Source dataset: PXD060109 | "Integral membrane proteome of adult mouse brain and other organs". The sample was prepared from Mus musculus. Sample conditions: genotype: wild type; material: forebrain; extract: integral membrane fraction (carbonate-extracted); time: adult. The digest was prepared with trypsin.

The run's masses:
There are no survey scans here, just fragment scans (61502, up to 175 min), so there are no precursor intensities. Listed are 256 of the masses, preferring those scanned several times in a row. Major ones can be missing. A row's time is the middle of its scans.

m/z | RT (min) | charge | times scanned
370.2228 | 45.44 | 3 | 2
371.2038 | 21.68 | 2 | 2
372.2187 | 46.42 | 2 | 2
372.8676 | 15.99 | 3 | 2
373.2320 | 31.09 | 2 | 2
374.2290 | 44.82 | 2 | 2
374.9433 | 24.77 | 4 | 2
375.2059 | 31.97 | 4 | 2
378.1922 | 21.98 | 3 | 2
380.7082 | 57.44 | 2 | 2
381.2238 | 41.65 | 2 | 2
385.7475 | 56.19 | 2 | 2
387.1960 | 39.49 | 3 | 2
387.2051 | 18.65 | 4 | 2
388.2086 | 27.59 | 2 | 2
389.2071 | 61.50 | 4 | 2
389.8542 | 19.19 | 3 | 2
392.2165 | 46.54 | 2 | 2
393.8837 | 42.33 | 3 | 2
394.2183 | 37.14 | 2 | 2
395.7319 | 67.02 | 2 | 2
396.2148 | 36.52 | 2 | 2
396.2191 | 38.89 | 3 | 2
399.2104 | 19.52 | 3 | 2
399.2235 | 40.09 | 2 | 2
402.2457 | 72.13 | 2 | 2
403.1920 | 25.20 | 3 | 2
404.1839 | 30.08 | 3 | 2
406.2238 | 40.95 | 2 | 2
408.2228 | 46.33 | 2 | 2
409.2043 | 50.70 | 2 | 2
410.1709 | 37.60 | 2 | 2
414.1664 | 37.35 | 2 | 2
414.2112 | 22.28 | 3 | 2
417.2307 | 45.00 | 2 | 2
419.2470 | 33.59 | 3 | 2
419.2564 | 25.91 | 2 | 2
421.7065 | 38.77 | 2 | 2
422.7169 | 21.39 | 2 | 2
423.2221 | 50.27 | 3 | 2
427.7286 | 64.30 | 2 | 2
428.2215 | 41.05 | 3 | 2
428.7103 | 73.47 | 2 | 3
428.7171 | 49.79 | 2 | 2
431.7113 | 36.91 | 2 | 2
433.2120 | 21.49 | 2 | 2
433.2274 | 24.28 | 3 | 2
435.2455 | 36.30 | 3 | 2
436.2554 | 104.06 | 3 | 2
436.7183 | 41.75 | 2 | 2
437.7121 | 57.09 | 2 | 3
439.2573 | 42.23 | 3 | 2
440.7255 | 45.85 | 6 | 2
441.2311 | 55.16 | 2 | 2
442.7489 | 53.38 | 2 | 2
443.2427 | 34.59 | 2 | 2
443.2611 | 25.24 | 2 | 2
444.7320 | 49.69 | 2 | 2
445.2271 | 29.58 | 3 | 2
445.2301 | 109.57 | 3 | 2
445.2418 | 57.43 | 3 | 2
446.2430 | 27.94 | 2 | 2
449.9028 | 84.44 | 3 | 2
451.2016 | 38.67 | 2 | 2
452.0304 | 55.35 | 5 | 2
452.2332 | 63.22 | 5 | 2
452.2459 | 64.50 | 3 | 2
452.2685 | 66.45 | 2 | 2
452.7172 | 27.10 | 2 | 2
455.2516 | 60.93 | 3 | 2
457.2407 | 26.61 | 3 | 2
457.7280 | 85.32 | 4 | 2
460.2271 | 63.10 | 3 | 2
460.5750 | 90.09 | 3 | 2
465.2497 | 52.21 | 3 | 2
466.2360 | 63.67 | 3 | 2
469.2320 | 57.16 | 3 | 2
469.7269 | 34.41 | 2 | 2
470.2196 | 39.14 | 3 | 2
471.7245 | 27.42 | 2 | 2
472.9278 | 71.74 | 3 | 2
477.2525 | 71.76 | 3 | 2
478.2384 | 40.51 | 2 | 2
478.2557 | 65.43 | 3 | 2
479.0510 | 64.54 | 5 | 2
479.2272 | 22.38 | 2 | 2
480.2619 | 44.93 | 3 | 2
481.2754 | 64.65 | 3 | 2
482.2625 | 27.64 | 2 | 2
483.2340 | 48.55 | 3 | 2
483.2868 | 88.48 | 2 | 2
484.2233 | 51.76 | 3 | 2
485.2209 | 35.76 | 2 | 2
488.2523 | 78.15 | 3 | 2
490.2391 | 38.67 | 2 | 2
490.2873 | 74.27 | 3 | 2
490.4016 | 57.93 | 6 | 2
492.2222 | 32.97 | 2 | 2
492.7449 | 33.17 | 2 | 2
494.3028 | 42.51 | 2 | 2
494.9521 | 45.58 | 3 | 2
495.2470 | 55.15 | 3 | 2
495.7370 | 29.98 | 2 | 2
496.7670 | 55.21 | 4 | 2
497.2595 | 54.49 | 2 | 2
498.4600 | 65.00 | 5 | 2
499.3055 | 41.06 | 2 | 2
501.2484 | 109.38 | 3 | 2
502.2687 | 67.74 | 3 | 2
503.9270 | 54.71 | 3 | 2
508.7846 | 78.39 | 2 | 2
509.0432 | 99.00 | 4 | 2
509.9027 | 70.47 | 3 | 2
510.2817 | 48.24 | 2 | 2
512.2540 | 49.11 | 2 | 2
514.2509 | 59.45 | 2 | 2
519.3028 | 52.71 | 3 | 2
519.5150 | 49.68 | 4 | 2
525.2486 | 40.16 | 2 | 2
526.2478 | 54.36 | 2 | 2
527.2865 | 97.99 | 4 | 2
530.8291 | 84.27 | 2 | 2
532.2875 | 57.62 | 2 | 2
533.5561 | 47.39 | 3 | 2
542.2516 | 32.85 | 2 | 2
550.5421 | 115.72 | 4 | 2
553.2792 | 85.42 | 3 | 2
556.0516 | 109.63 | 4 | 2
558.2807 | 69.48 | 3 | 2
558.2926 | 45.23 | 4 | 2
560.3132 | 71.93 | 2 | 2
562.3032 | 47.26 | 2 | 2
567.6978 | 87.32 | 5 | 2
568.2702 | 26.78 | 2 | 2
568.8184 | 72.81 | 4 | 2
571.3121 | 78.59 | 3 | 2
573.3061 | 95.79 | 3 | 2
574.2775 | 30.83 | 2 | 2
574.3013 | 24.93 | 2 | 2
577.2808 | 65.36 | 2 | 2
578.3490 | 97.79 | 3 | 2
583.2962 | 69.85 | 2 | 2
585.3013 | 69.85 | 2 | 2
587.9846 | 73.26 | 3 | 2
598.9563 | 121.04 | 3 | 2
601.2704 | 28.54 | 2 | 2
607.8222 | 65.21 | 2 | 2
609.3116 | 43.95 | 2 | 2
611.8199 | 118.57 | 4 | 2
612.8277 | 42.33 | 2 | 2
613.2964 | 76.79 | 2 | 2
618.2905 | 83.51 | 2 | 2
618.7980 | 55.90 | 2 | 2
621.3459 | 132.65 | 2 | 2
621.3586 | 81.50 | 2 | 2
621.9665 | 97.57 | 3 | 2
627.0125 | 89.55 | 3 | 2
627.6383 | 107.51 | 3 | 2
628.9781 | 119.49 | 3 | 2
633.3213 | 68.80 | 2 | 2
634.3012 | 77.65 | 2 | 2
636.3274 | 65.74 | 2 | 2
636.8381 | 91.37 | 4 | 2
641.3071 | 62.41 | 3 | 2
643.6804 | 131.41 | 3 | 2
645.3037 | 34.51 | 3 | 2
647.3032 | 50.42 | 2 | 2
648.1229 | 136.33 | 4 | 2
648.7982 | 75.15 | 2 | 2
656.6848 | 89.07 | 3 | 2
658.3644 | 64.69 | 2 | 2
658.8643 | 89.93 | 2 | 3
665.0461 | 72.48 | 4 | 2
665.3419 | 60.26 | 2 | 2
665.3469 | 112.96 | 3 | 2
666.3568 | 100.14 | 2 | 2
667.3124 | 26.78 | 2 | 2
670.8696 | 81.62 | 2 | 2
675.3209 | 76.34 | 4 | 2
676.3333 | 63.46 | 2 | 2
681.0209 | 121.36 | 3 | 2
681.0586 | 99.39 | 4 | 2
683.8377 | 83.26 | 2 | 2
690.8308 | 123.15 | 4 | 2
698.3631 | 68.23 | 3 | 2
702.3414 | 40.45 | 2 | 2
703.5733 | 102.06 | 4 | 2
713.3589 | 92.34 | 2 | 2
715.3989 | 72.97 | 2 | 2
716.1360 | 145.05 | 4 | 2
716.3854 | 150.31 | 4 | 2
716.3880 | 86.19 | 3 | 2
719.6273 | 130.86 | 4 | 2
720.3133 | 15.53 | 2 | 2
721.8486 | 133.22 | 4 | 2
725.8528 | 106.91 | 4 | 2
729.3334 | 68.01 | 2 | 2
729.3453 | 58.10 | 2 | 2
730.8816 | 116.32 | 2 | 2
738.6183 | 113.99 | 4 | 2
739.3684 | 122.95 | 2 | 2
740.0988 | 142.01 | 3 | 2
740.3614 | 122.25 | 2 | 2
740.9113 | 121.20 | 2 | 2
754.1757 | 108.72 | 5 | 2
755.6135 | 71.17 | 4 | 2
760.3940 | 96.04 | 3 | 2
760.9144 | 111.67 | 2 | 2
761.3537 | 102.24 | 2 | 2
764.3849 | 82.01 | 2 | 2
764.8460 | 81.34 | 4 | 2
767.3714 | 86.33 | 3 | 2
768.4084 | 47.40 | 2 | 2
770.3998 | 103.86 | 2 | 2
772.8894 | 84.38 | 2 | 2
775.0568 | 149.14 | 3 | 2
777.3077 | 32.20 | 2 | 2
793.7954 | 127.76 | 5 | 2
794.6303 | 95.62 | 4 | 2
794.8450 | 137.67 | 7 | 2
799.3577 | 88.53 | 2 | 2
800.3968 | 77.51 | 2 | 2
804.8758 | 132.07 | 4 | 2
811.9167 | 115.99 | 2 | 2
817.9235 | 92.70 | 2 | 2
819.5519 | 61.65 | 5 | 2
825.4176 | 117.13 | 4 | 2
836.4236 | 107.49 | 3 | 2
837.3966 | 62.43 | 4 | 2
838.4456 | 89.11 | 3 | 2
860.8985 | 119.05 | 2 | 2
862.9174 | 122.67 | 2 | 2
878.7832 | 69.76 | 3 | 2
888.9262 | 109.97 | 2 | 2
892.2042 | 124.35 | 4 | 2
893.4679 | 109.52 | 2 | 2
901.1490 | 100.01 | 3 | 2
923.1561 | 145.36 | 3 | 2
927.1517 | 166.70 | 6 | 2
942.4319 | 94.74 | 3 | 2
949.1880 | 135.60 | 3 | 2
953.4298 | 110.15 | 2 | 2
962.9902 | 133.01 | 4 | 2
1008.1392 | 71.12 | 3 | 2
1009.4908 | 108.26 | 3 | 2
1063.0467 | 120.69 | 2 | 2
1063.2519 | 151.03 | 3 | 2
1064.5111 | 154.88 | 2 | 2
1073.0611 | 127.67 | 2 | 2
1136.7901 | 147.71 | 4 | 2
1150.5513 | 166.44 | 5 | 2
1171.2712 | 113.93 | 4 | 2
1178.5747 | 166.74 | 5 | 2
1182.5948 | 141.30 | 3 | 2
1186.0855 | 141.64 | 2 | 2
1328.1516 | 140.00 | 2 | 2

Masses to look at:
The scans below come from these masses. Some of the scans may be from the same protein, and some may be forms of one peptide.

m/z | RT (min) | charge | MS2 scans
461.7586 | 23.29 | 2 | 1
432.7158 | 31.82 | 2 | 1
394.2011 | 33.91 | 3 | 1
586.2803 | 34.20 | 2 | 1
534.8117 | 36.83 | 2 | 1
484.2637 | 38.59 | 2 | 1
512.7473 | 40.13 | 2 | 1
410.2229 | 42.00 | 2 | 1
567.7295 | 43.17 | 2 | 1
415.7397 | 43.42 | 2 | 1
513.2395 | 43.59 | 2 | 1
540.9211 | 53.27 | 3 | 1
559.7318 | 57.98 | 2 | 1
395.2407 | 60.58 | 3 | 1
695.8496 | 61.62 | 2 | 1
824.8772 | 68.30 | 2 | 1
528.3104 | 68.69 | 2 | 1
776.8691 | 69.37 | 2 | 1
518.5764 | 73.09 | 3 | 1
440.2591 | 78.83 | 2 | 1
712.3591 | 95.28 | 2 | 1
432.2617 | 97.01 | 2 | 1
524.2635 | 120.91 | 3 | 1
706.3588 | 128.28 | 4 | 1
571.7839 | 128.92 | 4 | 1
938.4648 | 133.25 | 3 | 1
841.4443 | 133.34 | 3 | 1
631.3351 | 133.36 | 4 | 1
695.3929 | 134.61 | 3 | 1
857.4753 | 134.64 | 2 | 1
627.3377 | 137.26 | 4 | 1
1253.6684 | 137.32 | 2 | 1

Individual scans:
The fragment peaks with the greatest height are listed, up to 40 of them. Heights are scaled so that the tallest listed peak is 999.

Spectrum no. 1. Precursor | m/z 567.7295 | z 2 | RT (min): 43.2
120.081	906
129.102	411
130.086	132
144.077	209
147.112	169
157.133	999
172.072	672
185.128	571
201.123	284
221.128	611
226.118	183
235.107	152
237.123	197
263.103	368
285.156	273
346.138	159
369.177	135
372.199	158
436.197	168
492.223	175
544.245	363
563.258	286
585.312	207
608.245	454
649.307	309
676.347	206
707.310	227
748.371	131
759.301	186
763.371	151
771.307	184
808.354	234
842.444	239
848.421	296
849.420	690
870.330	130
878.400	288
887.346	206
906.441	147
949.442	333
Likeliest peptide: FDTYGDGM[Oxidation]GR
Posterior probability: 0.90
Matched peaks:
ion	m/z
y4+	436.197
y6+	608.245
y7+	771.307
b2+	263.103
y4-CH4SO+	372.199
y6-CH4SO+	544.245
y7-CH4SO+	707.310
y8-CH4SO+	808.354
b3-H2O+	346.138
a2+	235.107
immonium F	120.081

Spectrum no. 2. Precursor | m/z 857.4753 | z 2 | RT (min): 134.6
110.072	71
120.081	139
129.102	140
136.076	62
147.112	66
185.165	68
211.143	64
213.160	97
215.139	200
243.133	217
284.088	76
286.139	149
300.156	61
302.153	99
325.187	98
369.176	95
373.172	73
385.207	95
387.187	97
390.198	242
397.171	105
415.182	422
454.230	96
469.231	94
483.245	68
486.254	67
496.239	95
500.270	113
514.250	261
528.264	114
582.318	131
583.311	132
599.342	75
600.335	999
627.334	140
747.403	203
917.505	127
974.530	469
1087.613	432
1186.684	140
Likeliest peptide: IEGDLVLGGLFPINEK
Posterior probability: 0.99
Matched peaks:
ion	m/z
y1+	147.112
y3+	390.198
y5+	600.335
y6+	747.403
y8+	917.505
y9+	974.530
y10+	1087.613
y11+	1186.684
b2+	243.133
b3+	300.156
b4+	415.182
b5+	528.264
b6+	627.334
y1-H2O+	129.102
y3-NH3+	373.172
y4-NH3+	486.254
y5-H2O+	582.318
y5-NH3+	583.311
b4-H2O+	397.171
a2+	215.139
a4+	387.187
a5+	500.270
a6+	599.342
internal-LV-CO	185.165
internal-PI	211.143
internal-LV	213.160
internal-GDL	286.139
internal-PIN	325.187
internal-GDLV	385.207
internal-PINE	454.230
immonium F	120.081

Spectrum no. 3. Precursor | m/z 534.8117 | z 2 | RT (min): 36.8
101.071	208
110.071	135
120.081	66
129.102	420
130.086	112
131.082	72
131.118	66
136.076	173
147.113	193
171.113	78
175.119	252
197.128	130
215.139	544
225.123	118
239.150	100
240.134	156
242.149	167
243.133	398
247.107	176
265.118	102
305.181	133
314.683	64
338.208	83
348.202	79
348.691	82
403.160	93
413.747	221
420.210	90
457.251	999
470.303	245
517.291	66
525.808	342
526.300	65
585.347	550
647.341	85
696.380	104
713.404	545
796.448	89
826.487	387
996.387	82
Likeliest peptide: ELLQKPNAR
Posterior probability: 0.99
Matched peaks:
ion	m/z
y1+	175.119
y4+	457.251
y5+	585.347
y6+	713.404
y7+	826.487
y7++	413.747
b2+	243.133
y6-NH3+	696.380
y6-NH3++	348.691
b2-H2O+	225.123
b3-H2O+	338.208
a2+	215.139
precursor-H2O++	525.808
precursor-NH3++	526.300
internal-LQ	242.149
immonium Q	101.071

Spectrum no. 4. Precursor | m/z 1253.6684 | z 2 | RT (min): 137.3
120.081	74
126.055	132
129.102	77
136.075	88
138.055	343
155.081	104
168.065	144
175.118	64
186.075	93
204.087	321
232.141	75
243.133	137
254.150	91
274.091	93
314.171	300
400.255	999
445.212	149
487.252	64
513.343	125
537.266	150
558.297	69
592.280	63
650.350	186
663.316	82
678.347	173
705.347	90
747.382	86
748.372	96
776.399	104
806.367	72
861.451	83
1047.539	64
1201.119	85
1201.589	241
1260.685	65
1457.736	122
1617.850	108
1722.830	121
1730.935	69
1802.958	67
Likeliest peptide: LEAMLFAIDEINKDNYLLPGVK
Posterior probability: 0.90
Matched peaks:
ion	m/z
y4+	400.255
y5+	513.343
y11+	1260.685
y14+	1617.850
y15+	1730.935
b2+	243.133
b3+	314.171
b4+	445.212
b5+	558.297
b7+	776.399
y1-H2O+	129.102
internal-PG	155.081
internal-PGV	254.150
immonium F	120.081
immonium Y	136.075

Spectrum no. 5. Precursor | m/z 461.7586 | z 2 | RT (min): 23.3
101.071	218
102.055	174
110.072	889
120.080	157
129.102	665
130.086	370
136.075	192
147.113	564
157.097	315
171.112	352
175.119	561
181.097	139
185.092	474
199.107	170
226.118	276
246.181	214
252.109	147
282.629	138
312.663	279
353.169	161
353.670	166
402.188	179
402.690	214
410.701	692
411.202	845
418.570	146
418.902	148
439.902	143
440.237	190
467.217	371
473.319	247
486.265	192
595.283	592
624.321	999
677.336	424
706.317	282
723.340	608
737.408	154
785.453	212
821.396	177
Likeliest peptide: HNNTPLVK
Posterior probability: 0.99
Matched peaks:
ion	m/z
y1+	147.113
y2+	246.181
y7+	785.453
b2+	252.109
b5++	282.629
b6+	677.336
y1-H2O+	129.102
y1-NH3+	130.086
immonium H	110.072

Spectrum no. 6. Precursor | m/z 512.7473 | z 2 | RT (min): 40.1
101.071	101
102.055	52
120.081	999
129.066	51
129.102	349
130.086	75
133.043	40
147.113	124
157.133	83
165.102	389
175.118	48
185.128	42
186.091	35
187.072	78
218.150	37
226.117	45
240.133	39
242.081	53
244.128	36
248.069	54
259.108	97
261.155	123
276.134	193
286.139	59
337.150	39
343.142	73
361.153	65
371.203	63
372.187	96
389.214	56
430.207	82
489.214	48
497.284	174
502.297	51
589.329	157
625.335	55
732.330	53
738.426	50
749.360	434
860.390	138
Likeliest peptide: FQC[Carbamidomethyl]SLQNK
Posterior probability: 0.99
Matched peaks:
ion	m/z
y1+	147.113
y2+	261.155
y3+	389.214
y4+	502.297
y5+	589.329
y6+	749.360
b2+	276.134
y1-H2O+	129.102
y1-NH3+	130.086
y2-NH3+	244.128
y3-H2O+	371.203
y3-NH3+	372.187
y6-NH3+	732.330
y7-NH3+	860.390
y7-H2O++	430.207
b2-NH3+	259.108
internal-C[Carbamidomethyl]S	248.069
internal-C[Carbamidomethyl]SL-H2O	343.142
internal-C[Carbamidomethyl]SL	361.153
internal-QC[Carbamidomethyl]SL	489.214
immonium Q	101.071
immonium F	120.081
immonium C(cam)	133.043

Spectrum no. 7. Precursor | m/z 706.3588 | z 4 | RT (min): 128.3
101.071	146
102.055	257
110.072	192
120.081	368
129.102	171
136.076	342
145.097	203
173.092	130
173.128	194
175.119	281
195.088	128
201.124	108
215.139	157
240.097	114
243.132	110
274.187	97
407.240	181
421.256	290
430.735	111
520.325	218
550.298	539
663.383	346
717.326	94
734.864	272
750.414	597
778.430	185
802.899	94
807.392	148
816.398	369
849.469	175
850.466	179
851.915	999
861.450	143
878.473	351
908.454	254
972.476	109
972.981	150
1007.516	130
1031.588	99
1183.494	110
Likeliest peptide: LGVHILDTC[Carbamidomethyl]SRDTYALEQSLEFVR
Posterior probability: 0.99
Matched peaks:
ion	m/z
y1+	175.119
y2+	274.187
y3+	421.256
y4+	550.298
y5+	663.383
y6+	750.414
y7+	878.473
y8+	1007.516
b4+	407.240
b5+	520.325
b13++	734.864
b14++	816.398
b15++	851.915
b16++	908.454
b17++	972.981
y7-NH3+	861.450
y7-H2O++	430.735
b14-H2O++	807.392
internal-SL-CO	173.128
internal-SL	201.124
internal-LE-CO	215.139
internal-LE	243.132
immonium Q	101.071
immonium E	102.055
immonium H	110.072
immonium F	120.081
immonium Y	136.076

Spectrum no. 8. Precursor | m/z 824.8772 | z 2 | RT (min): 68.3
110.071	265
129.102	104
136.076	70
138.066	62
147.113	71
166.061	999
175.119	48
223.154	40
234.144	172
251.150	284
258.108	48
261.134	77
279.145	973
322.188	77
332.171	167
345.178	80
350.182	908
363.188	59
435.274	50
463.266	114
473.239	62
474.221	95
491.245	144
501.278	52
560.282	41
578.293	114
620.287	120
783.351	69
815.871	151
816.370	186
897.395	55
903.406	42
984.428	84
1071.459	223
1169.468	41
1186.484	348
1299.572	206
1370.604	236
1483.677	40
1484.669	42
Likeliest peptide: [Formyl]-HLAIDSSNYEQESK
Posterior probability: 0.90
Matched peaks:
ion	m/z
y1+	147.113
y2+	234.144
y3+	363.188
y4+	491.245
y5+	620.287
y6+	783.351
y7+	897.395
y8+	984.428
y9+	1071.459
y10+	1186.484
y11+	1299.572
y12+	1370.604
y13+	1483.677
b1+	166.061
b2+	279.145
b3+	350.182
b4+	463.266
b5+	578.293
y1-H2O+	129.102
y3-H2O+	345.178
y4-H2O+	473.239
y4-NH3+	474.221
y10-NH3+	1169.468
b2-H2O+	261.134
b3-H2O+	332.171
b5-H2O+	560.282
a1+	138.066
a2+	251.150
a3+	322.188
a4+	435.274
precursor-H2O++	815.871
precursor-NH3++	816.370
internal-EQ	258.108
immonium H	110.071
immonium Y	136.076
y13+ M+1	1484.669

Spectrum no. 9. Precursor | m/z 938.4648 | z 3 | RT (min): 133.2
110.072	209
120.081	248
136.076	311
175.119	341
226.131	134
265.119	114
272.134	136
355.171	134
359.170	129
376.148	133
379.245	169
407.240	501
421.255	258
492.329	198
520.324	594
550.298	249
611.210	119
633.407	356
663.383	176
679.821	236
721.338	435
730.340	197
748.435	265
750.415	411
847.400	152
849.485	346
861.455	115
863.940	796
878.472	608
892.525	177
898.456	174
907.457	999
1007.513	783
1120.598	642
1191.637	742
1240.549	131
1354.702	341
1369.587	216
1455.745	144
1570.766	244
Against scan 7, this peptide measures about 9.03 Da lighter. The peaks in common include that scan's b5+, y1+, y3+, y4+, y5+, y6+, y7+ and y8+. Shifted by that mass, divided by the ion's charge: scan 7's b13++ to 730.340, b15++ to 847.400.
Likeliest peptide: LGVHILDTC[Trioxidation]SRDTYALEQSLEFVR
Posterior probability: 0.90
Matched peaks:
ion	m/z
y1+	175.119
y3+	421.255
y4+	550.298
y5+	663.383
y6+	750.415
y7+	878.472
y8+	1007.513
y9+	1120.598
y10+	1191.637
y11+	1354.702
y12+	1455.745
y13+	1570.766
y14++	863.940
y15++	907.457
b4+	407.240
b5+	520.324
b6+	633.407
b7+	748.435
b8+	849.485
b12++	679.821
b13++	730.340
b15++	847.400
y15-H2O++	898.456
b13-H2O++	721.338
a4+	379.245
a5+	492.329
internal-TY	265.119
internal-RD	272.134
internal-SRD	359.170
immonium H	110.072
immonium F	120.081
immonium Y	136.076

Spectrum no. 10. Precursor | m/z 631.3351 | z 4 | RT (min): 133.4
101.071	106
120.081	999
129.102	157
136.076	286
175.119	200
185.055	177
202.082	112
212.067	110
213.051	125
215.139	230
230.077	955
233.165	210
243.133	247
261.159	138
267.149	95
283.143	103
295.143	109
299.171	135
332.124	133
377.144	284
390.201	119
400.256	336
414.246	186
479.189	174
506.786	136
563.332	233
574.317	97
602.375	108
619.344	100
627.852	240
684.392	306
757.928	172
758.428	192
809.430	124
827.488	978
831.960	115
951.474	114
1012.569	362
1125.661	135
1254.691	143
Likeliest peptide: LEAM[Oxidation]LFAIDEINKDNYLLPGVK
Posterior probability: 0.60
Matched peaks:
ion	m/z
y4+	400.256
y14++	809.430
b2+	243.133
y1-H2O+	129.102
a2+	215.139
immonium F	120.081
immonium Y	136.076

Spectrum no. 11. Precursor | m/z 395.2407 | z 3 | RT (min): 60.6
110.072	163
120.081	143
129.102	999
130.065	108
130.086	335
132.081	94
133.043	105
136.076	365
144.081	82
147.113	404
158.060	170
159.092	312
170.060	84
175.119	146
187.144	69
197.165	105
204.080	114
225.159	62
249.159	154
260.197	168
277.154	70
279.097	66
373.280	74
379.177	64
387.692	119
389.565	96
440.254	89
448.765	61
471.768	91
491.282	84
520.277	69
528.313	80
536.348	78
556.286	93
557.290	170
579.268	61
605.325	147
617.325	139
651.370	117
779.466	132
Likeliest peptide: KLYKDYLLK
Posterior probability: 0.99
Matched peaks:
ion	m/z
y1+	147.113
y2+	260.197
y3+	373.280
y3++	187.144
y4+	536.348
y5+	651.370
y6+	779.466
y7++	471.768
y8++	528.313
y1-H2O+	129.102
y1-NH3+	130.086
b2-NH3+	225.159
precursor-NH3+++	389.565
internal-LYKD	520.277
immonium Y	136.076

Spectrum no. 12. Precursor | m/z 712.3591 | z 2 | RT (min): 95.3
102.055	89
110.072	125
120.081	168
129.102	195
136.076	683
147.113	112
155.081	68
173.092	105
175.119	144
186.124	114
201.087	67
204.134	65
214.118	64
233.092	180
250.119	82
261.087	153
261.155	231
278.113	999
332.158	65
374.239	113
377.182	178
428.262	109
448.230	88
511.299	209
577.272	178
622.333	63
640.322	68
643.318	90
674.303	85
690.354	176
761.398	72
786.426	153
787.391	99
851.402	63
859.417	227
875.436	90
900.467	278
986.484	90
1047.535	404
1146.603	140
Likeliest peptide: YNVFNFQHIGGK
Posterior probability: 0.99
Matched peaks:
ion	m/z
y1+	147.113
y2+	204.134
y3+	261.155
y4+	374.239
y5+	511.299
y7+	786.426
y8+	900.467
y9+	1047.535
y10+	1146.603
b2+	278.113
b3+	377.182
y1-H2O+	129.102
y2-H2O+	186.124
y6-NH3+	622.333
b2-NH3+	261.087
a2+	250.119
internal-NV	214.118
immonium H	110.072
immonium F	120.081
immonium Y	136.076

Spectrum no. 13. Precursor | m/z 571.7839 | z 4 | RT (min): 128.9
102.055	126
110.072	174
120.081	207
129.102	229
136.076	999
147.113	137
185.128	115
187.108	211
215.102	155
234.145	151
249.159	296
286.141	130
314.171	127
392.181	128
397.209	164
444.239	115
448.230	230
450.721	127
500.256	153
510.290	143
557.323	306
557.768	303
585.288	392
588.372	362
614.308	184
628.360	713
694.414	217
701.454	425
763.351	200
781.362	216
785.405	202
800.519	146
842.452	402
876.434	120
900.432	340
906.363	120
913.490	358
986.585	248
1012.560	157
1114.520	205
Likeliest peptide: VGHWAETLYLDVDSIHWSR
Posterior probability: 0.90
Matched peaks:
ion	m/z
y3+	448.230
y4+	585.288
y6+	785.405
y7+	900.432
y7++	450.721
y8++	500.256
y9+	1114.520
y9++	557.768
y10++	614.308
b7+	781.362
b7-H2O+	763.351
b8-H2O+	876.434
a2+	129.102
internal-DV-CO	187.108
internal-DV	215.102
internal-YLD	392.181
immonium E	102.055
immonium H	110.072
immonium Y	136.076

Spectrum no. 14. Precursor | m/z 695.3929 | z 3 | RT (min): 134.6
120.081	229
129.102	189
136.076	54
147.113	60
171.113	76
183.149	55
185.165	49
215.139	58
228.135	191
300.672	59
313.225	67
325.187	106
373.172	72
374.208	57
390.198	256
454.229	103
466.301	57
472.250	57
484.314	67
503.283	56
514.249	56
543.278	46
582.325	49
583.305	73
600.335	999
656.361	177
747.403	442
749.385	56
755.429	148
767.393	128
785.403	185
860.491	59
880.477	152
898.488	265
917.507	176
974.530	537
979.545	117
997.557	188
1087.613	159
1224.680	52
Compared with scan 2, the neutral mass is about 370.22 Da heavier. Recurring here: that scan's y1+, y3+, y5+, y6+, y8+, y9+ and y10+. Moved by the same mass: scan 2's b4+ to 785.403 (b7+ here), b5+ to 898.488 (b8+ here), b6+ to 997.557 (b9+ here).
Likeliest peptide: EIKIEGDLVLGGLFPINEK
Posterior probability: 0.99
Matched peaks:
ion	m/z
y1+	147.113
y3+	390.198
y4+	503.283
y5+	600.335
y5++	300.672
y6+	747.403
y6++	374.208
y7+	860.491
y8+	917.507
y9+	974.530
y10+	1087.613
b4+	484.314
b7+	785.403
b8+	898.488
b9+	997.557
b12+	1224.680
y1-H2O+	129.102
y3-NH3+	373.172
y5-H2O+	582.325
y5-NH3+	583.305
b4-H2O+	466.301
b7-H2O+	767.393
b8-H2O+	880.477
b9-H2O+	979.545
a2+	215.139
internal-LG	171.113
internal-IN	228.135
internal-PIN	325.187
internal-PINE	454.229
immonium F	120.081

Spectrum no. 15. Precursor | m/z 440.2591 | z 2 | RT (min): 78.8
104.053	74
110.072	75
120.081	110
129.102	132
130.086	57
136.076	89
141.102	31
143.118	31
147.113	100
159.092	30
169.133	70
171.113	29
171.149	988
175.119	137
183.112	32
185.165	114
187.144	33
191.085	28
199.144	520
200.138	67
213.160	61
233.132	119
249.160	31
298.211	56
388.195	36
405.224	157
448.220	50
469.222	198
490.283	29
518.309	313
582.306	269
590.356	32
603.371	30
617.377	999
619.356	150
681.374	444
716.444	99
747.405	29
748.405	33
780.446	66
Likeliest peptide: VVVLFM[Oxidation]R
Posterior probability: 0.99
Matched peaks:
ion	m/z
y1+	175.119
y3+	469.222
y4+	582.306
y5+	681.374
y6+	780.446
b2+	199.144
b3+	298.211
y3-CH4SO+	405.224
y4-CH4SO+	518.309
y5-CH4SO+	617.377
y6-CH4SO+	716.444
a2+	171.149
internal-VL-CO	185.165
internal-VL	213.160
immonium M	104.053
immonium F	120.081

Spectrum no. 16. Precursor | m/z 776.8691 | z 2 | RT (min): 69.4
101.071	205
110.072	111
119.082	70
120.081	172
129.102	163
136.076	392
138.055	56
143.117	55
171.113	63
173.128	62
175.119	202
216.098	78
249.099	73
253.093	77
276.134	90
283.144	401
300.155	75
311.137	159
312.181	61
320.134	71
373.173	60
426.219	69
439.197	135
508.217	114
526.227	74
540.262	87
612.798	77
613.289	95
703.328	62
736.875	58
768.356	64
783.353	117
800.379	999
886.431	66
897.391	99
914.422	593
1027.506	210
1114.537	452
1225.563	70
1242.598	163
Likeliest peptide: YFQSLNPYNNHR
Posterior probability: 0.99
Matched peaks:
ion	m/z
y1+	175.119
y2+	312.181
y3+	426.219
y4+	540.262
y5+	703.328
y6+	800.379
y7+	914.422
y8+	1027.506
y9+	1114.537
y10+	1242.598
b2+	311.137
b3+	439.197
b4+	526.227
y6-NH3+	783.353
y7-NH3+	897.391
y10-NH3+	1225.563
y10-H2O++	612.798
y10-NH3++	613.289
b4-H2O+	508.217
a2+	283.144
precursor-NH3++	768.356
internal-QS	216.098
internal-FQ	276.134
immonium Q	101.071
immonium H	110.072
immonium F	120.081
immonium Y	136.076

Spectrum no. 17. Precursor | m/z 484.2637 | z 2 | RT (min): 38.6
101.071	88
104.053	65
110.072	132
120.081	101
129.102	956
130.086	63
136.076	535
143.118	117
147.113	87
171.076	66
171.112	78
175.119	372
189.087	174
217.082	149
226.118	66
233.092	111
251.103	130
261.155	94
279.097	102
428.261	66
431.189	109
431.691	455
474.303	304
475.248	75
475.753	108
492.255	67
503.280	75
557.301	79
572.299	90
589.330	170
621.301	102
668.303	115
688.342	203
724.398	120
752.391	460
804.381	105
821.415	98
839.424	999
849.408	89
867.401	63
Likeliest peptide: KSYDSVIR
Posterior probability: 0.99
Matched peaks:
ion	m/z
y1+	175.119
y4+	474.303
y5+	589.330
y6+	752.391
y7+	839.424
y5-NH3+	572.299
y7-H2O+	821.415
precursor-NH3++	475.753
internal-SY-H2O	233.092
internal-SY	251.103
internal-YD	279.097
immonium Y	136.076

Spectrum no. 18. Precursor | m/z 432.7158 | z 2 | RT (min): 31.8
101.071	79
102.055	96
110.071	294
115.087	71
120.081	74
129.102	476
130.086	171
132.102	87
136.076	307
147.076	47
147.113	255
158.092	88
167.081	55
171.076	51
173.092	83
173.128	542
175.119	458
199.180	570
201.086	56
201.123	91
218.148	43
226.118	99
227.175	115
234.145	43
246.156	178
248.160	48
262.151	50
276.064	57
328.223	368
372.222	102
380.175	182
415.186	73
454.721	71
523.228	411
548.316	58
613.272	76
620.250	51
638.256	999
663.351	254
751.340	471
Likeliest peptide: ILDTC[Carbamidomethyl]SR
Posterior probability: 0.98
Matched peaks:
ion	m/z
y1+	175.119
y2+	262.151
y4+	523.228
y5+	638.256
y6+	751.340
b2+	227.175
y1-NH3+	158.092
y5-H2O+	620.250
a2+	199.180

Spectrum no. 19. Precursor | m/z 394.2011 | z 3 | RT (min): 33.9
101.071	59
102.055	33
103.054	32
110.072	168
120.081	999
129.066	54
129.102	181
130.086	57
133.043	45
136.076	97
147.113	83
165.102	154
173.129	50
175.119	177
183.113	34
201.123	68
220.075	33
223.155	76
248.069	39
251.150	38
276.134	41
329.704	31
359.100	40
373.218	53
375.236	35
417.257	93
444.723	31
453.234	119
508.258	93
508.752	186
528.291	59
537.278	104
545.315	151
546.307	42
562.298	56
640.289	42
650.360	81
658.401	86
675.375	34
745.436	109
Against scan 6, the neutral mass is about 156.10 Da heavier. Recurring here: scan 6's b2+. Shifted by that mass: scan 6's y2+ to 417.257 (y3+ here), y3+ to 545.315 (y4+ here), y4+ to 658.401 (y5+ here), y5+ to 745.436 (y6+ here).
Likeliest peptide: FQC[Carbamidomethyl]SLQNKR
Posterior probability: 0.99
Matched peaks:
ion	m/z
y1+	175.119
y3+	417.257
y4+	545.315
y5+	658.401
y5++	329.704
y6+	745.436
y6++	373.218
y7++	453.234
b2+	276.134
y4-NH3+	528.291
y7-NH3++	444.723
y8-H2O++	508.258
y8-NH3++	508.752
internal-SL-CO	173.129
internal-SL-H2O	183.113
internal-SL	201.123
internal-C[Carbamidomethyl]S-CO	220.075
internal-C[Carbamidomethyl]S	248.069
immonium Q	101.071
immonium F	120.081
immonium C(cam)	133.043

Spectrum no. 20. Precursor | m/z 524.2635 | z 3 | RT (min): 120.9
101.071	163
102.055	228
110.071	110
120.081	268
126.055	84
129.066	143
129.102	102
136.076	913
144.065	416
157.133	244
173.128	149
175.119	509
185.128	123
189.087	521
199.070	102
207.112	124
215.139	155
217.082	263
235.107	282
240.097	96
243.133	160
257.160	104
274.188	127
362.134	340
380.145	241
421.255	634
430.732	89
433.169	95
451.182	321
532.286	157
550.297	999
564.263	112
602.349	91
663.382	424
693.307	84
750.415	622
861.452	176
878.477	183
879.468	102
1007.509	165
Against scan 7, the neutral mass is about 1251.64 Da lighter. Recurring here: that scan's y1+, y2+, y3+, y4+, y5+, y6+, y7+ and y8+.
Likeliest peptide: DTYALEQSLEFVR
Posterior probability: 0.99
Matched peaks:
ion	m/z
y1+	175.119
y2+	274.188
y3+	421.255
y4+	550.297
y5+	663.382
y6+	750.415
y7+	878.477
y8+	1007.509
b2+	217.082
b3+	380.145
b4+	451.182
b5+	564.263
b6+	693.307
y2-NH3+	257.160
y4-H2O+	532.286
y7-NH3+	861.452
y7-H2O++	430.732
b2-H2O+	199.070
b3-H2O+	362.134
b4-H2O+	433.169
a2+	189.087
internal-AL-CO	157.133
internal-AL	185.128
internal-YA-CO	207.112
internal-LE-CO	215.139
internal-YA	235.107
internal-LE	243.133
immonium Q	101.071
immonium E	102.055
immonium F	120.081
immonium Y	136.076

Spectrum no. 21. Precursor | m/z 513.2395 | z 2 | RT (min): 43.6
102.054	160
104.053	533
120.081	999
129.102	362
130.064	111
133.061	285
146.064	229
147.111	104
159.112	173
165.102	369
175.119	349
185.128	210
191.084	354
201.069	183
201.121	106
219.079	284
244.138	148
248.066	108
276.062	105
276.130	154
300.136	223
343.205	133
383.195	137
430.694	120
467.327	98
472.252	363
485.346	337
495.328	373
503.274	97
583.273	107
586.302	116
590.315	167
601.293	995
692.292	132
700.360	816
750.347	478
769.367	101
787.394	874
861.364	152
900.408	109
Compared with scan 6, this peptide measures about 0.98 Da heavier. Shared peaks include that scan's b2+ and y1+. Moved by the same mass: that scan's y4+ to 503.274, y5+ to 590.315, y6+ to 750.347.
Likeliest peptide: FQC[Carbamidomethyl]SLQN[Deamidated]K
Posterior probability: 0.60
Runners-up: FQC[Carbamidomethyl]SLQ[Deamidated]NK (0.15)
Matched peaks (first sequence):
ion	m/z
y1+	147.111
y4+	503.274
y5+	590.315
y6+	750.347
b2+	276.130
y1-H2O+	129.102
y7-H2O++	430.694
b7-H2O+	861.364
immonium F	120.081

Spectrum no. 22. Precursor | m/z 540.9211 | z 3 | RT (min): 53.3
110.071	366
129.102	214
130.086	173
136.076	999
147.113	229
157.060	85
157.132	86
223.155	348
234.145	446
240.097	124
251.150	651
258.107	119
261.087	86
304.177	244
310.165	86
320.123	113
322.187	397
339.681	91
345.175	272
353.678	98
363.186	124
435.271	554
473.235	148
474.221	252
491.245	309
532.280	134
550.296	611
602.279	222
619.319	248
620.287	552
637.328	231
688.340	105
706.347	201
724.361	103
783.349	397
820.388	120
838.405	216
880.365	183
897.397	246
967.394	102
Compared with scan 8, this peptide measures about 28.00 Da lighter. Recurring here: scan 8's y1+, y2+, y3+, y4+, y5+, y6+ and y7+. Shifted by that mass: that scan's b2+ to 251.150, b3+ to 322.187, b4+ to 435.271, b5+ to 550.296.
Likeliest peptide: HLAIDSSNYEQESK
Posterior probability: 0.99
Matched peaks:
ion	m/z
y1+	147.113
y2+	234.145
y3+	363.186
y4+	491.245
y5+	620.287
y6+	783.349
y7+	897.397
b2+	251.150
b3+	322.187
b4+	435.271
b5+	550.296
b6+	637.328
b7+	724.361
b8+	838.405
y1-H2O+	129.102
y1-NH3+	130.086
y3-H2O+	345.175
y4-H2O+	473.235
y4-NH3+	474.221
y5-H2O+	602.279
y7-NH3+	880.365
y8-NH3+	967.394
b3-H2O+	304.177
b6-H2O+	619.319
b6-H2O++	310.165
b7-H2O+	706.347
b7-H2O++	353.678
b8-H2O+	820.388
a2+	223.155
internal-EQ-H2O	240.097
internal-EQ	258.107
immonium H	110.071
immonium Y	136.076

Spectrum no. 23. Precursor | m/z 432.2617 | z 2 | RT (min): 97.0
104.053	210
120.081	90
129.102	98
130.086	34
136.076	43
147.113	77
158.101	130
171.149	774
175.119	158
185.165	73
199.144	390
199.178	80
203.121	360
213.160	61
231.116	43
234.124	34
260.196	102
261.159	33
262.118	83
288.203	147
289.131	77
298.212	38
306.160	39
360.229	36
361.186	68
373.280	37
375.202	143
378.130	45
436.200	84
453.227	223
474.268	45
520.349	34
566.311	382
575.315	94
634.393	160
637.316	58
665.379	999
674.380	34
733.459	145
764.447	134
Relative to scan 15, this peptide measures about 15.99 Da lighter. Shared peaks include that scan's b2+, b3+ and y1+. Moved by the same mass: that scan's y3+ to 453.227, y4+ to 566.311, y5+ to 665.379, y6+ to 764.447.
Likeliest peptide: VVVLFMR
Posterior probability: 0.99
Matched peaks:
ion	m/z
y1+	175.119
y2+	306.160
y3+	453.227
y4+	566.311
y5+	665.379
y6+	764.447
b2+	199.144
b3+	298.212
y2-NH3+	289.131
y3-NH3+	436.200
a2+	171.149
internal-VL-CO	185.165
internal-VL	213.160
internal-LF	261.159
internal-VLF	360.229
immonium M	104.053
immonium F	120.081
Likely co-fragmented peptide: MVNFLLK (2+, m/z 432.75): y1+ 147.113, b2+ 231.116, y2+ 260.196, y3+ 373.280, y4+ 520.349, y5+ 634.393, y6+ 733.459

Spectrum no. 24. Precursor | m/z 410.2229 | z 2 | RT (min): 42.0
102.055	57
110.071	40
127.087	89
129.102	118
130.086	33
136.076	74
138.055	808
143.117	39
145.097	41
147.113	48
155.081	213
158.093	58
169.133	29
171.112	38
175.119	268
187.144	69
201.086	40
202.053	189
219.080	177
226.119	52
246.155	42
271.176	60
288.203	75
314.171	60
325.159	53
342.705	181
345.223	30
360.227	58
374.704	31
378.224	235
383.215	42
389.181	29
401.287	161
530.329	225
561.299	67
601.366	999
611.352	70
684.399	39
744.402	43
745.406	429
Likeliest peptide: AM[Oxidation]AEILR
Posterior probability: 0.99
Matched peaks:
ion	m/z
y1+	175.119
y2+	288.203
y3+	401.287
y4+	530.329
y5+	601.366
y6++	374.704
b2+	219.080
y1-NH3+	158.093
y2-NH3+	271.176
y6-CH4SO+	684.399
y6-CH4SO++	342.705
b2-CH4SO+	155.081
b3-CH4SO+	226.119
precursor-CH4SO++	378.224
internal-AEI	314.171
immonium E	102.055

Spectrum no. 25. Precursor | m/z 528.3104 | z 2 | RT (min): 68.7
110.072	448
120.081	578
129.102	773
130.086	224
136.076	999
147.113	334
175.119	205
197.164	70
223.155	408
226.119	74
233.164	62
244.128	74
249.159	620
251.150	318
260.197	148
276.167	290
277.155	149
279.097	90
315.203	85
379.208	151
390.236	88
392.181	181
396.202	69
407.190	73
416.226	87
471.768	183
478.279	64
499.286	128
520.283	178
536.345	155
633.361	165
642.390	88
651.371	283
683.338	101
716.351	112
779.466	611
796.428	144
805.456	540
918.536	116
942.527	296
Compared with scan 11, this peptide measures about 128.09 Da lighter. Shared peaks include scan 11's y1+, y2+, y4+, y5+, y6+ and y7++.
Likeliest peptide: LYKDYLLK
Posterior probability: 0.99
Matched peaks:
ion	m/z
y1+	147.113
y2+	260.197
y4+	536.345
y5+	651.371
y6+	779.466
y6++	390.236
y7+	942.527
y7++	471.768
b2+	277.155
b4+	520.283
b5+	683.338
b6+	796.428
y1-H2O+	129.102
y1-NH3+	130.086
y5-H2O+	633.361
a2+	249.159
internal-KD	244.128
internal-DY	279.097
internal-DYL	392.181
internal-YKD	407.190
immonium Y	136.076

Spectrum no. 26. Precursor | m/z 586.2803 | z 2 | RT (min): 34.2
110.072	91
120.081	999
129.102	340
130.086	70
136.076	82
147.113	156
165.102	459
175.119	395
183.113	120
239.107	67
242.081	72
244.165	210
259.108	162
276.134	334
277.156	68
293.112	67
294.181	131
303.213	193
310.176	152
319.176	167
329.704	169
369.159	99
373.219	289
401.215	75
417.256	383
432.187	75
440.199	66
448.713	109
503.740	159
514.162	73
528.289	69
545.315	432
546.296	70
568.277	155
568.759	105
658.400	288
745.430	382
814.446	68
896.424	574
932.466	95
Against scan 19, this peptide measures about 9.04 Da lighter. Shared peaks include scan 19's b2+, y1+, y3+, y4+, y5+, y5++, y6+ and y6++. Shifted by that mass, divided by the ion's charge: scan 19's y7++ to 448.713.
Likeliest peptide: FQC[Trioxidation]SLQNKR
Posterior probability: 0.90
Matched peaks:
ion	m/z
y1+	175.119
y2+	303.213
y3+	417.256
y4+	545.315
y5+	658.400
y5++	329.704
y6+	745.430
y6++	373.219
y7+	896.424
y7++	448.713
b2+	276.134
b4+	514.162
y4-NH3+	528.289
y7-NH3++	440.199
y8-H2O++	503.740
b2-NH3+	259.108
immonium F	120.081

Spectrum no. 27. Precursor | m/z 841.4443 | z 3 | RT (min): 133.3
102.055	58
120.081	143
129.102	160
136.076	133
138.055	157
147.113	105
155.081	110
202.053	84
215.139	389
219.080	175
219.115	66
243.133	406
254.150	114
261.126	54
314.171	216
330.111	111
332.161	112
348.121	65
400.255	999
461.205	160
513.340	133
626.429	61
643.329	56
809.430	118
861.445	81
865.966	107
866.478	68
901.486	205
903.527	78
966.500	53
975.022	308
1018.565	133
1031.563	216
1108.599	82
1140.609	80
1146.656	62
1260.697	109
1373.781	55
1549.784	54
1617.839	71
Relative to scan 4, the neutral mass is about 15.99 Da heavier. Recurring here: that scan's b2+, b3+, y4+, y5+, y11+ and y14+. Moved by the same mass: scan 4's b4+ to 461.205.
Likeliest peptide: LEAM[Oxidation]LFAIDEINKDNYLLPGVK
Posterior probability: 0.99
Matched peaks:
ion	m/z
y1+	147.113
y4+	400.255
y5+	513.340
y6+	626.429
y8+	903.527
y9+	1018.565
y10+	1146.656
y11+	1260.697
y12+	1373.781
y14+	1617.839
y14++	809.430
y15++	865.966
y16++	901.486
y17++	975.022
y18++	1031.563
y20++	1140.609
b2+	243.133
b3+	314.171
b4+	461.205
y1-H2O+	129.102
y17-NH3++	966.500
y20-CH4SO++	1108.599
a2+	215.139
internal-PG	155.081
internal-AM[Oxidation]	219.080
internal-FA	219.115
internal-PGV	254.150
internal-M[Oxidation]L	261.126
internal-EAM[Oxidation]-H2O	330.111
internal-AM[Oxidation]L	332.161
internal-EAM[Oxidation]	348.121
immonium E	102.055
immonium F	120.081
immonium Y	136.076

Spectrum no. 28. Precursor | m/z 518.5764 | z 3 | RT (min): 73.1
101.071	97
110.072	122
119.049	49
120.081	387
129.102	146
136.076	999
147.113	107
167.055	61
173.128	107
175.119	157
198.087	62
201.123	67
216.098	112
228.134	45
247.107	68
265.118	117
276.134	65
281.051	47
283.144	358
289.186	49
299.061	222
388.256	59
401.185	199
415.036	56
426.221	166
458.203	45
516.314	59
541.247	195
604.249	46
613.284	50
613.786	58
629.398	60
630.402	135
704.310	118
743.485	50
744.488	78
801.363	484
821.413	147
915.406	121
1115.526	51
Compared with scan 16, this peptide measures about 0.98 Da heavier. Recurring here: scan 16's y1+ and y3+. Moved by the same mass: that scan's y4+ to 541.247, y5+ to 704.310, y6+ to 801.363, y7+ to 915.406, y9+ to 1115.526.
Likeliest peptide: YFQSLNPYN[Deamidated]NHR
Posterior probability: 0.98
Matched peaks:
ion	m/z
y1+	175.119
y3+	426.221
y4+	541.247
y5+	704.310
y6+	801.363
y6++	401.185
y7+	915.406
y7++	458.203
y9+	1115.526
y10-H2O++	613.284
y10-NH3++	613.786
a2+	283.144
internal-SL-CO	173.128
internal-QS-H2O	198.087
internal-SL	201.123
internal-QS	216.098
internal-LN	228.134
internal-FQ	276.134
immonium Q	101.071
immonium H	110.072
immonium F	120.081
immonium Y	136.076

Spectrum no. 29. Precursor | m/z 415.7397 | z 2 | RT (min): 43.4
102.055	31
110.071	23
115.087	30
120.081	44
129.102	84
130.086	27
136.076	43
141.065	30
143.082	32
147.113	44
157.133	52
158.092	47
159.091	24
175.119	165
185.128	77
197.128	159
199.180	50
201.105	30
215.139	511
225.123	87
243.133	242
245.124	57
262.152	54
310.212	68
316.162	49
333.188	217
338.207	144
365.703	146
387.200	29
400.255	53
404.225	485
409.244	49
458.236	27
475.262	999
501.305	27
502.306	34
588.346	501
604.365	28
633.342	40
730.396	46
Likeliest peptide: ELIAAASR
Posterior probability: 0.99
Matched peaks:
ion	m/z
y1+	175.119
y2+	262.152
y3+	333.188
y4+	404.225
y5+	475.262
y6+	588.346
b2+	243.133
y1-NH3+	158.092
y2-NH3+	245.124
y3-NH3+	316.162
y4-NH3+	387.200
y5-NH3+	458.236
b2-H2O+	225.123
b3-H2O+	338.207
b4-H2O+	409.244
a1+	102.055
a2+	215.139
internal-AA-CO	115.087
internal-AA	143.082
internal-IA-CO	157.133
internal-IA	185.128

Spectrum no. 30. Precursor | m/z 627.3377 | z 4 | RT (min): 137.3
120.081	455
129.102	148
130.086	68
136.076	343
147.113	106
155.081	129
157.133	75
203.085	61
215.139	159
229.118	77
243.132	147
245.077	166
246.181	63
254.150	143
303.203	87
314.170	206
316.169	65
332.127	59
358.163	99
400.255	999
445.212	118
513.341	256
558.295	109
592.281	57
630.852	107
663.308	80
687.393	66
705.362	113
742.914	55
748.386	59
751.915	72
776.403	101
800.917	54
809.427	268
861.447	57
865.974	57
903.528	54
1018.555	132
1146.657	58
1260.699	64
The same neutral mass as scan 4, in a different charge state and at about the same time. Shared peaks include that scan's b2+, b3+, b4+, b5+, b7+, y4+, y5+ and y11+.
Likeliest peptide: LEAMLFAIDEINKDNYLLPGVK
Posterior probability: 0.99
Matched peaks:
ion	m/z
y1+	147.113
y2+	246.181
y3+	303.203
y4+	400.255
y5+	513.341
y8+	903.528
y9+	1018.555
y10+	1146.657
y11+	1260.699
y11++	630.852
y12++	687.393
y13++	751.915
y14++	809.427
y15++	865.974
b2+	243.132
b3+	314.170
b4+	445.212
b5+	558.295
b6+	705.362
b7+	776.403
y1-H2O+	129.102
y1-NH3+	130.086
y13-H2O++	742.914
y14-NH3++	800.917
a2+	215.139
internal-PG	155.081
internal-AM	203.085
internal-ID	229.118
internal-DE	245.077
internal-PGV	254.150
internal-AML	316.169
internal-EAM	332.127
internal-IDE	358.163
immonium F	120.081
immonium Y	136.076

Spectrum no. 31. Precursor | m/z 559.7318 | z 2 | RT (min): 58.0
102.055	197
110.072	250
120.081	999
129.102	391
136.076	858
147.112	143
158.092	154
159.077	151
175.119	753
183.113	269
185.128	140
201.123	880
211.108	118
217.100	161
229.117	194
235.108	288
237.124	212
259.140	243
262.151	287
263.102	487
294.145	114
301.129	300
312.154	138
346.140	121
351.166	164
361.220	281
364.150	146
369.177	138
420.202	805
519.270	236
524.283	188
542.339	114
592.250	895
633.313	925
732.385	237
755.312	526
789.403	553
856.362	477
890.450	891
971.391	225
Relative to scan 1, the neutral mass is about 16.00 Da lighter. Recurring here: scan 1's b2+. Shifted by that mass: that scan's y4+ to 420.202, y6+ to 592.250, y7+ to 755.312.
Likeliest peptide: FDTYGDGMGR
Posterior probability: 0.99
Matched peaks:
ion	m/z
y1+	175.119
y4+	420.202
y6+	592.250
y7+	755.312
y8+	856.362
y9+	971.391
b2+	263.102
b3+	364.150
y1-NH3+	158.092
b3-H2O+	346.140
a2+	235.108
immonium F	120.081
immonium Y	136.076
Likely co-fragmented peptide: EVTGVNVNMR (2+, m/z 559.78): b2+ 229.117, y4+ 519.270, y5+ 633.313, y6+ 732.385, y7+ 789.403, y8+ 890.450

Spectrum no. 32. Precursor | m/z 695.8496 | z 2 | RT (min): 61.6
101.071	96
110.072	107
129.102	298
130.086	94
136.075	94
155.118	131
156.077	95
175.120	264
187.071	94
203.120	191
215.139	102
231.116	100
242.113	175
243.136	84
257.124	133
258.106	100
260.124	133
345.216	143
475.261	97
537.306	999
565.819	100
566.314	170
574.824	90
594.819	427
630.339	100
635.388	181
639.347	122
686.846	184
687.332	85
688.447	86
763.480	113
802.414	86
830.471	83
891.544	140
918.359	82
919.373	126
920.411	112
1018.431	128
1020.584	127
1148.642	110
Likeliest peptide: SDDSRELIAAASR
Posterior probability: 0.90
Matched peaks:
ion	m/z
y1+	175.120
y5+	475.261
y8+	830.471
y10++	537.306
y11++	594.819
precursor-H2O++	686.846
precursor-NH3++	687.332

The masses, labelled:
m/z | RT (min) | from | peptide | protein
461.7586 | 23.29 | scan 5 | HNNTPLVK | Grm3
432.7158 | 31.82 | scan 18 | ILDTC[Carbamidomethyl]SR | Grm3 (or a close relative)
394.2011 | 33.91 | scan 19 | FQC[Carbamidomethyl]SLQNKR | Grm3
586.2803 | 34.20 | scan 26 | FQC[Trioxidation]SLQNKR | Grm3
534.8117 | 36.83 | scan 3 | ELLQKPNAR | Grm3
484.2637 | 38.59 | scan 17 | KSYDSVIR | Grm3
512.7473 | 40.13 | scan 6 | FQC[Carbamidomethyl]SLQNK | Grm3
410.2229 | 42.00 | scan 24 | AM[Oxidation]AEILR | Grm3 (or a close relative)
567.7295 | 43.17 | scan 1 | FDTYGDGM[Oxidation]GR | Grm3
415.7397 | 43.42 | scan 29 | ELIAAASR | Grm3
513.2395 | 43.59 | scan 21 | FQC[Carbamidomethyl]SLQN[Deamidated]K (uncertain) | Grm3, if the peptide is right
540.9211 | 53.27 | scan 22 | HLAIDSSNYEQESK | Grm3
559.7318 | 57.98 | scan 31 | FDTYGDGMGR | Grm3
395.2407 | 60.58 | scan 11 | KLYKDYLLK | Grm3
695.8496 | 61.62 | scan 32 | SDDSRELIAAASR | Grm3
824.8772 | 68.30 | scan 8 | [Formyl]-HLAIDSSNYEQESK | Grm3
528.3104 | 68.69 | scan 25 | LYKDYLLK | Grm3
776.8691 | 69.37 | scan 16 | YFQSLNPYNNHR | Grm3
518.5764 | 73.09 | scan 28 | YFQSLNPYN[Deamidated]NHR | Grm3
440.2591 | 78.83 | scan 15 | VVVLFM[Oxidation]R | Grm3
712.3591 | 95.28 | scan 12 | YNVFNFQHIGGK | Grm3
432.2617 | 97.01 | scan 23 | VVVLFMR | Grm3
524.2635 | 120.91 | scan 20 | DTYALEQSLEFVR | Grm3
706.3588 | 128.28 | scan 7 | LGVHILDTC[Carbamidomethyl]SRDTYALEQSLEFVR | Grm3
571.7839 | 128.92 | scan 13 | VGHWAETLYLDVDSIHWSR | Grm3
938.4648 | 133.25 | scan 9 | LGVHILDTC[Trioxidation]SRDTYALEQSLEFVR | Grm3
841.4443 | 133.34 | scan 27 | LEAM[Oxidation]LFAIDEINKDNYLLPGVK | Grm3
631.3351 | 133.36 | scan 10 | LEAM[Oxidation]LFAIDEINKDNYLLPGVK (uncertain) | Grm3, if the peptide is right
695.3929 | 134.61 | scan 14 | EIKIEGDLVLGGLFPINEK | Grm3
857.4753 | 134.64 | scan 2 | IEGDLVLGGLFPINEK | Grm3
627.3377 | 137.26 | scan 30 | LEAMLFAIDEINKDNYLLPGVK | Grm3
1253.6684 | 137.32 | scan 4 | LEAMLFAIDEINKDNYLLPGVK | Grm3

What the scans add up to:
- Scans 1, 2, 3, 4, 5, 6, 7, 8, 9, 11, 12, 13, 14, 15, 16, 17, 18, 19, 20, 22, 23, 24, 25, 26, 27, 28, 29, 30, 31 and 32: 22 peptides of Metabotropic glutamate receptor 3 (Grm3, Q9QYS2). These scans cover residues 32-50, 69-114, 200-206, 254-290, 336-347, 359-367, 376-389, 429-437, 456-477, 483-501 and 601-608 of its 879 residues. 2 of the peptides could also come from a close relative. Scans 10 and 21 may belong here too.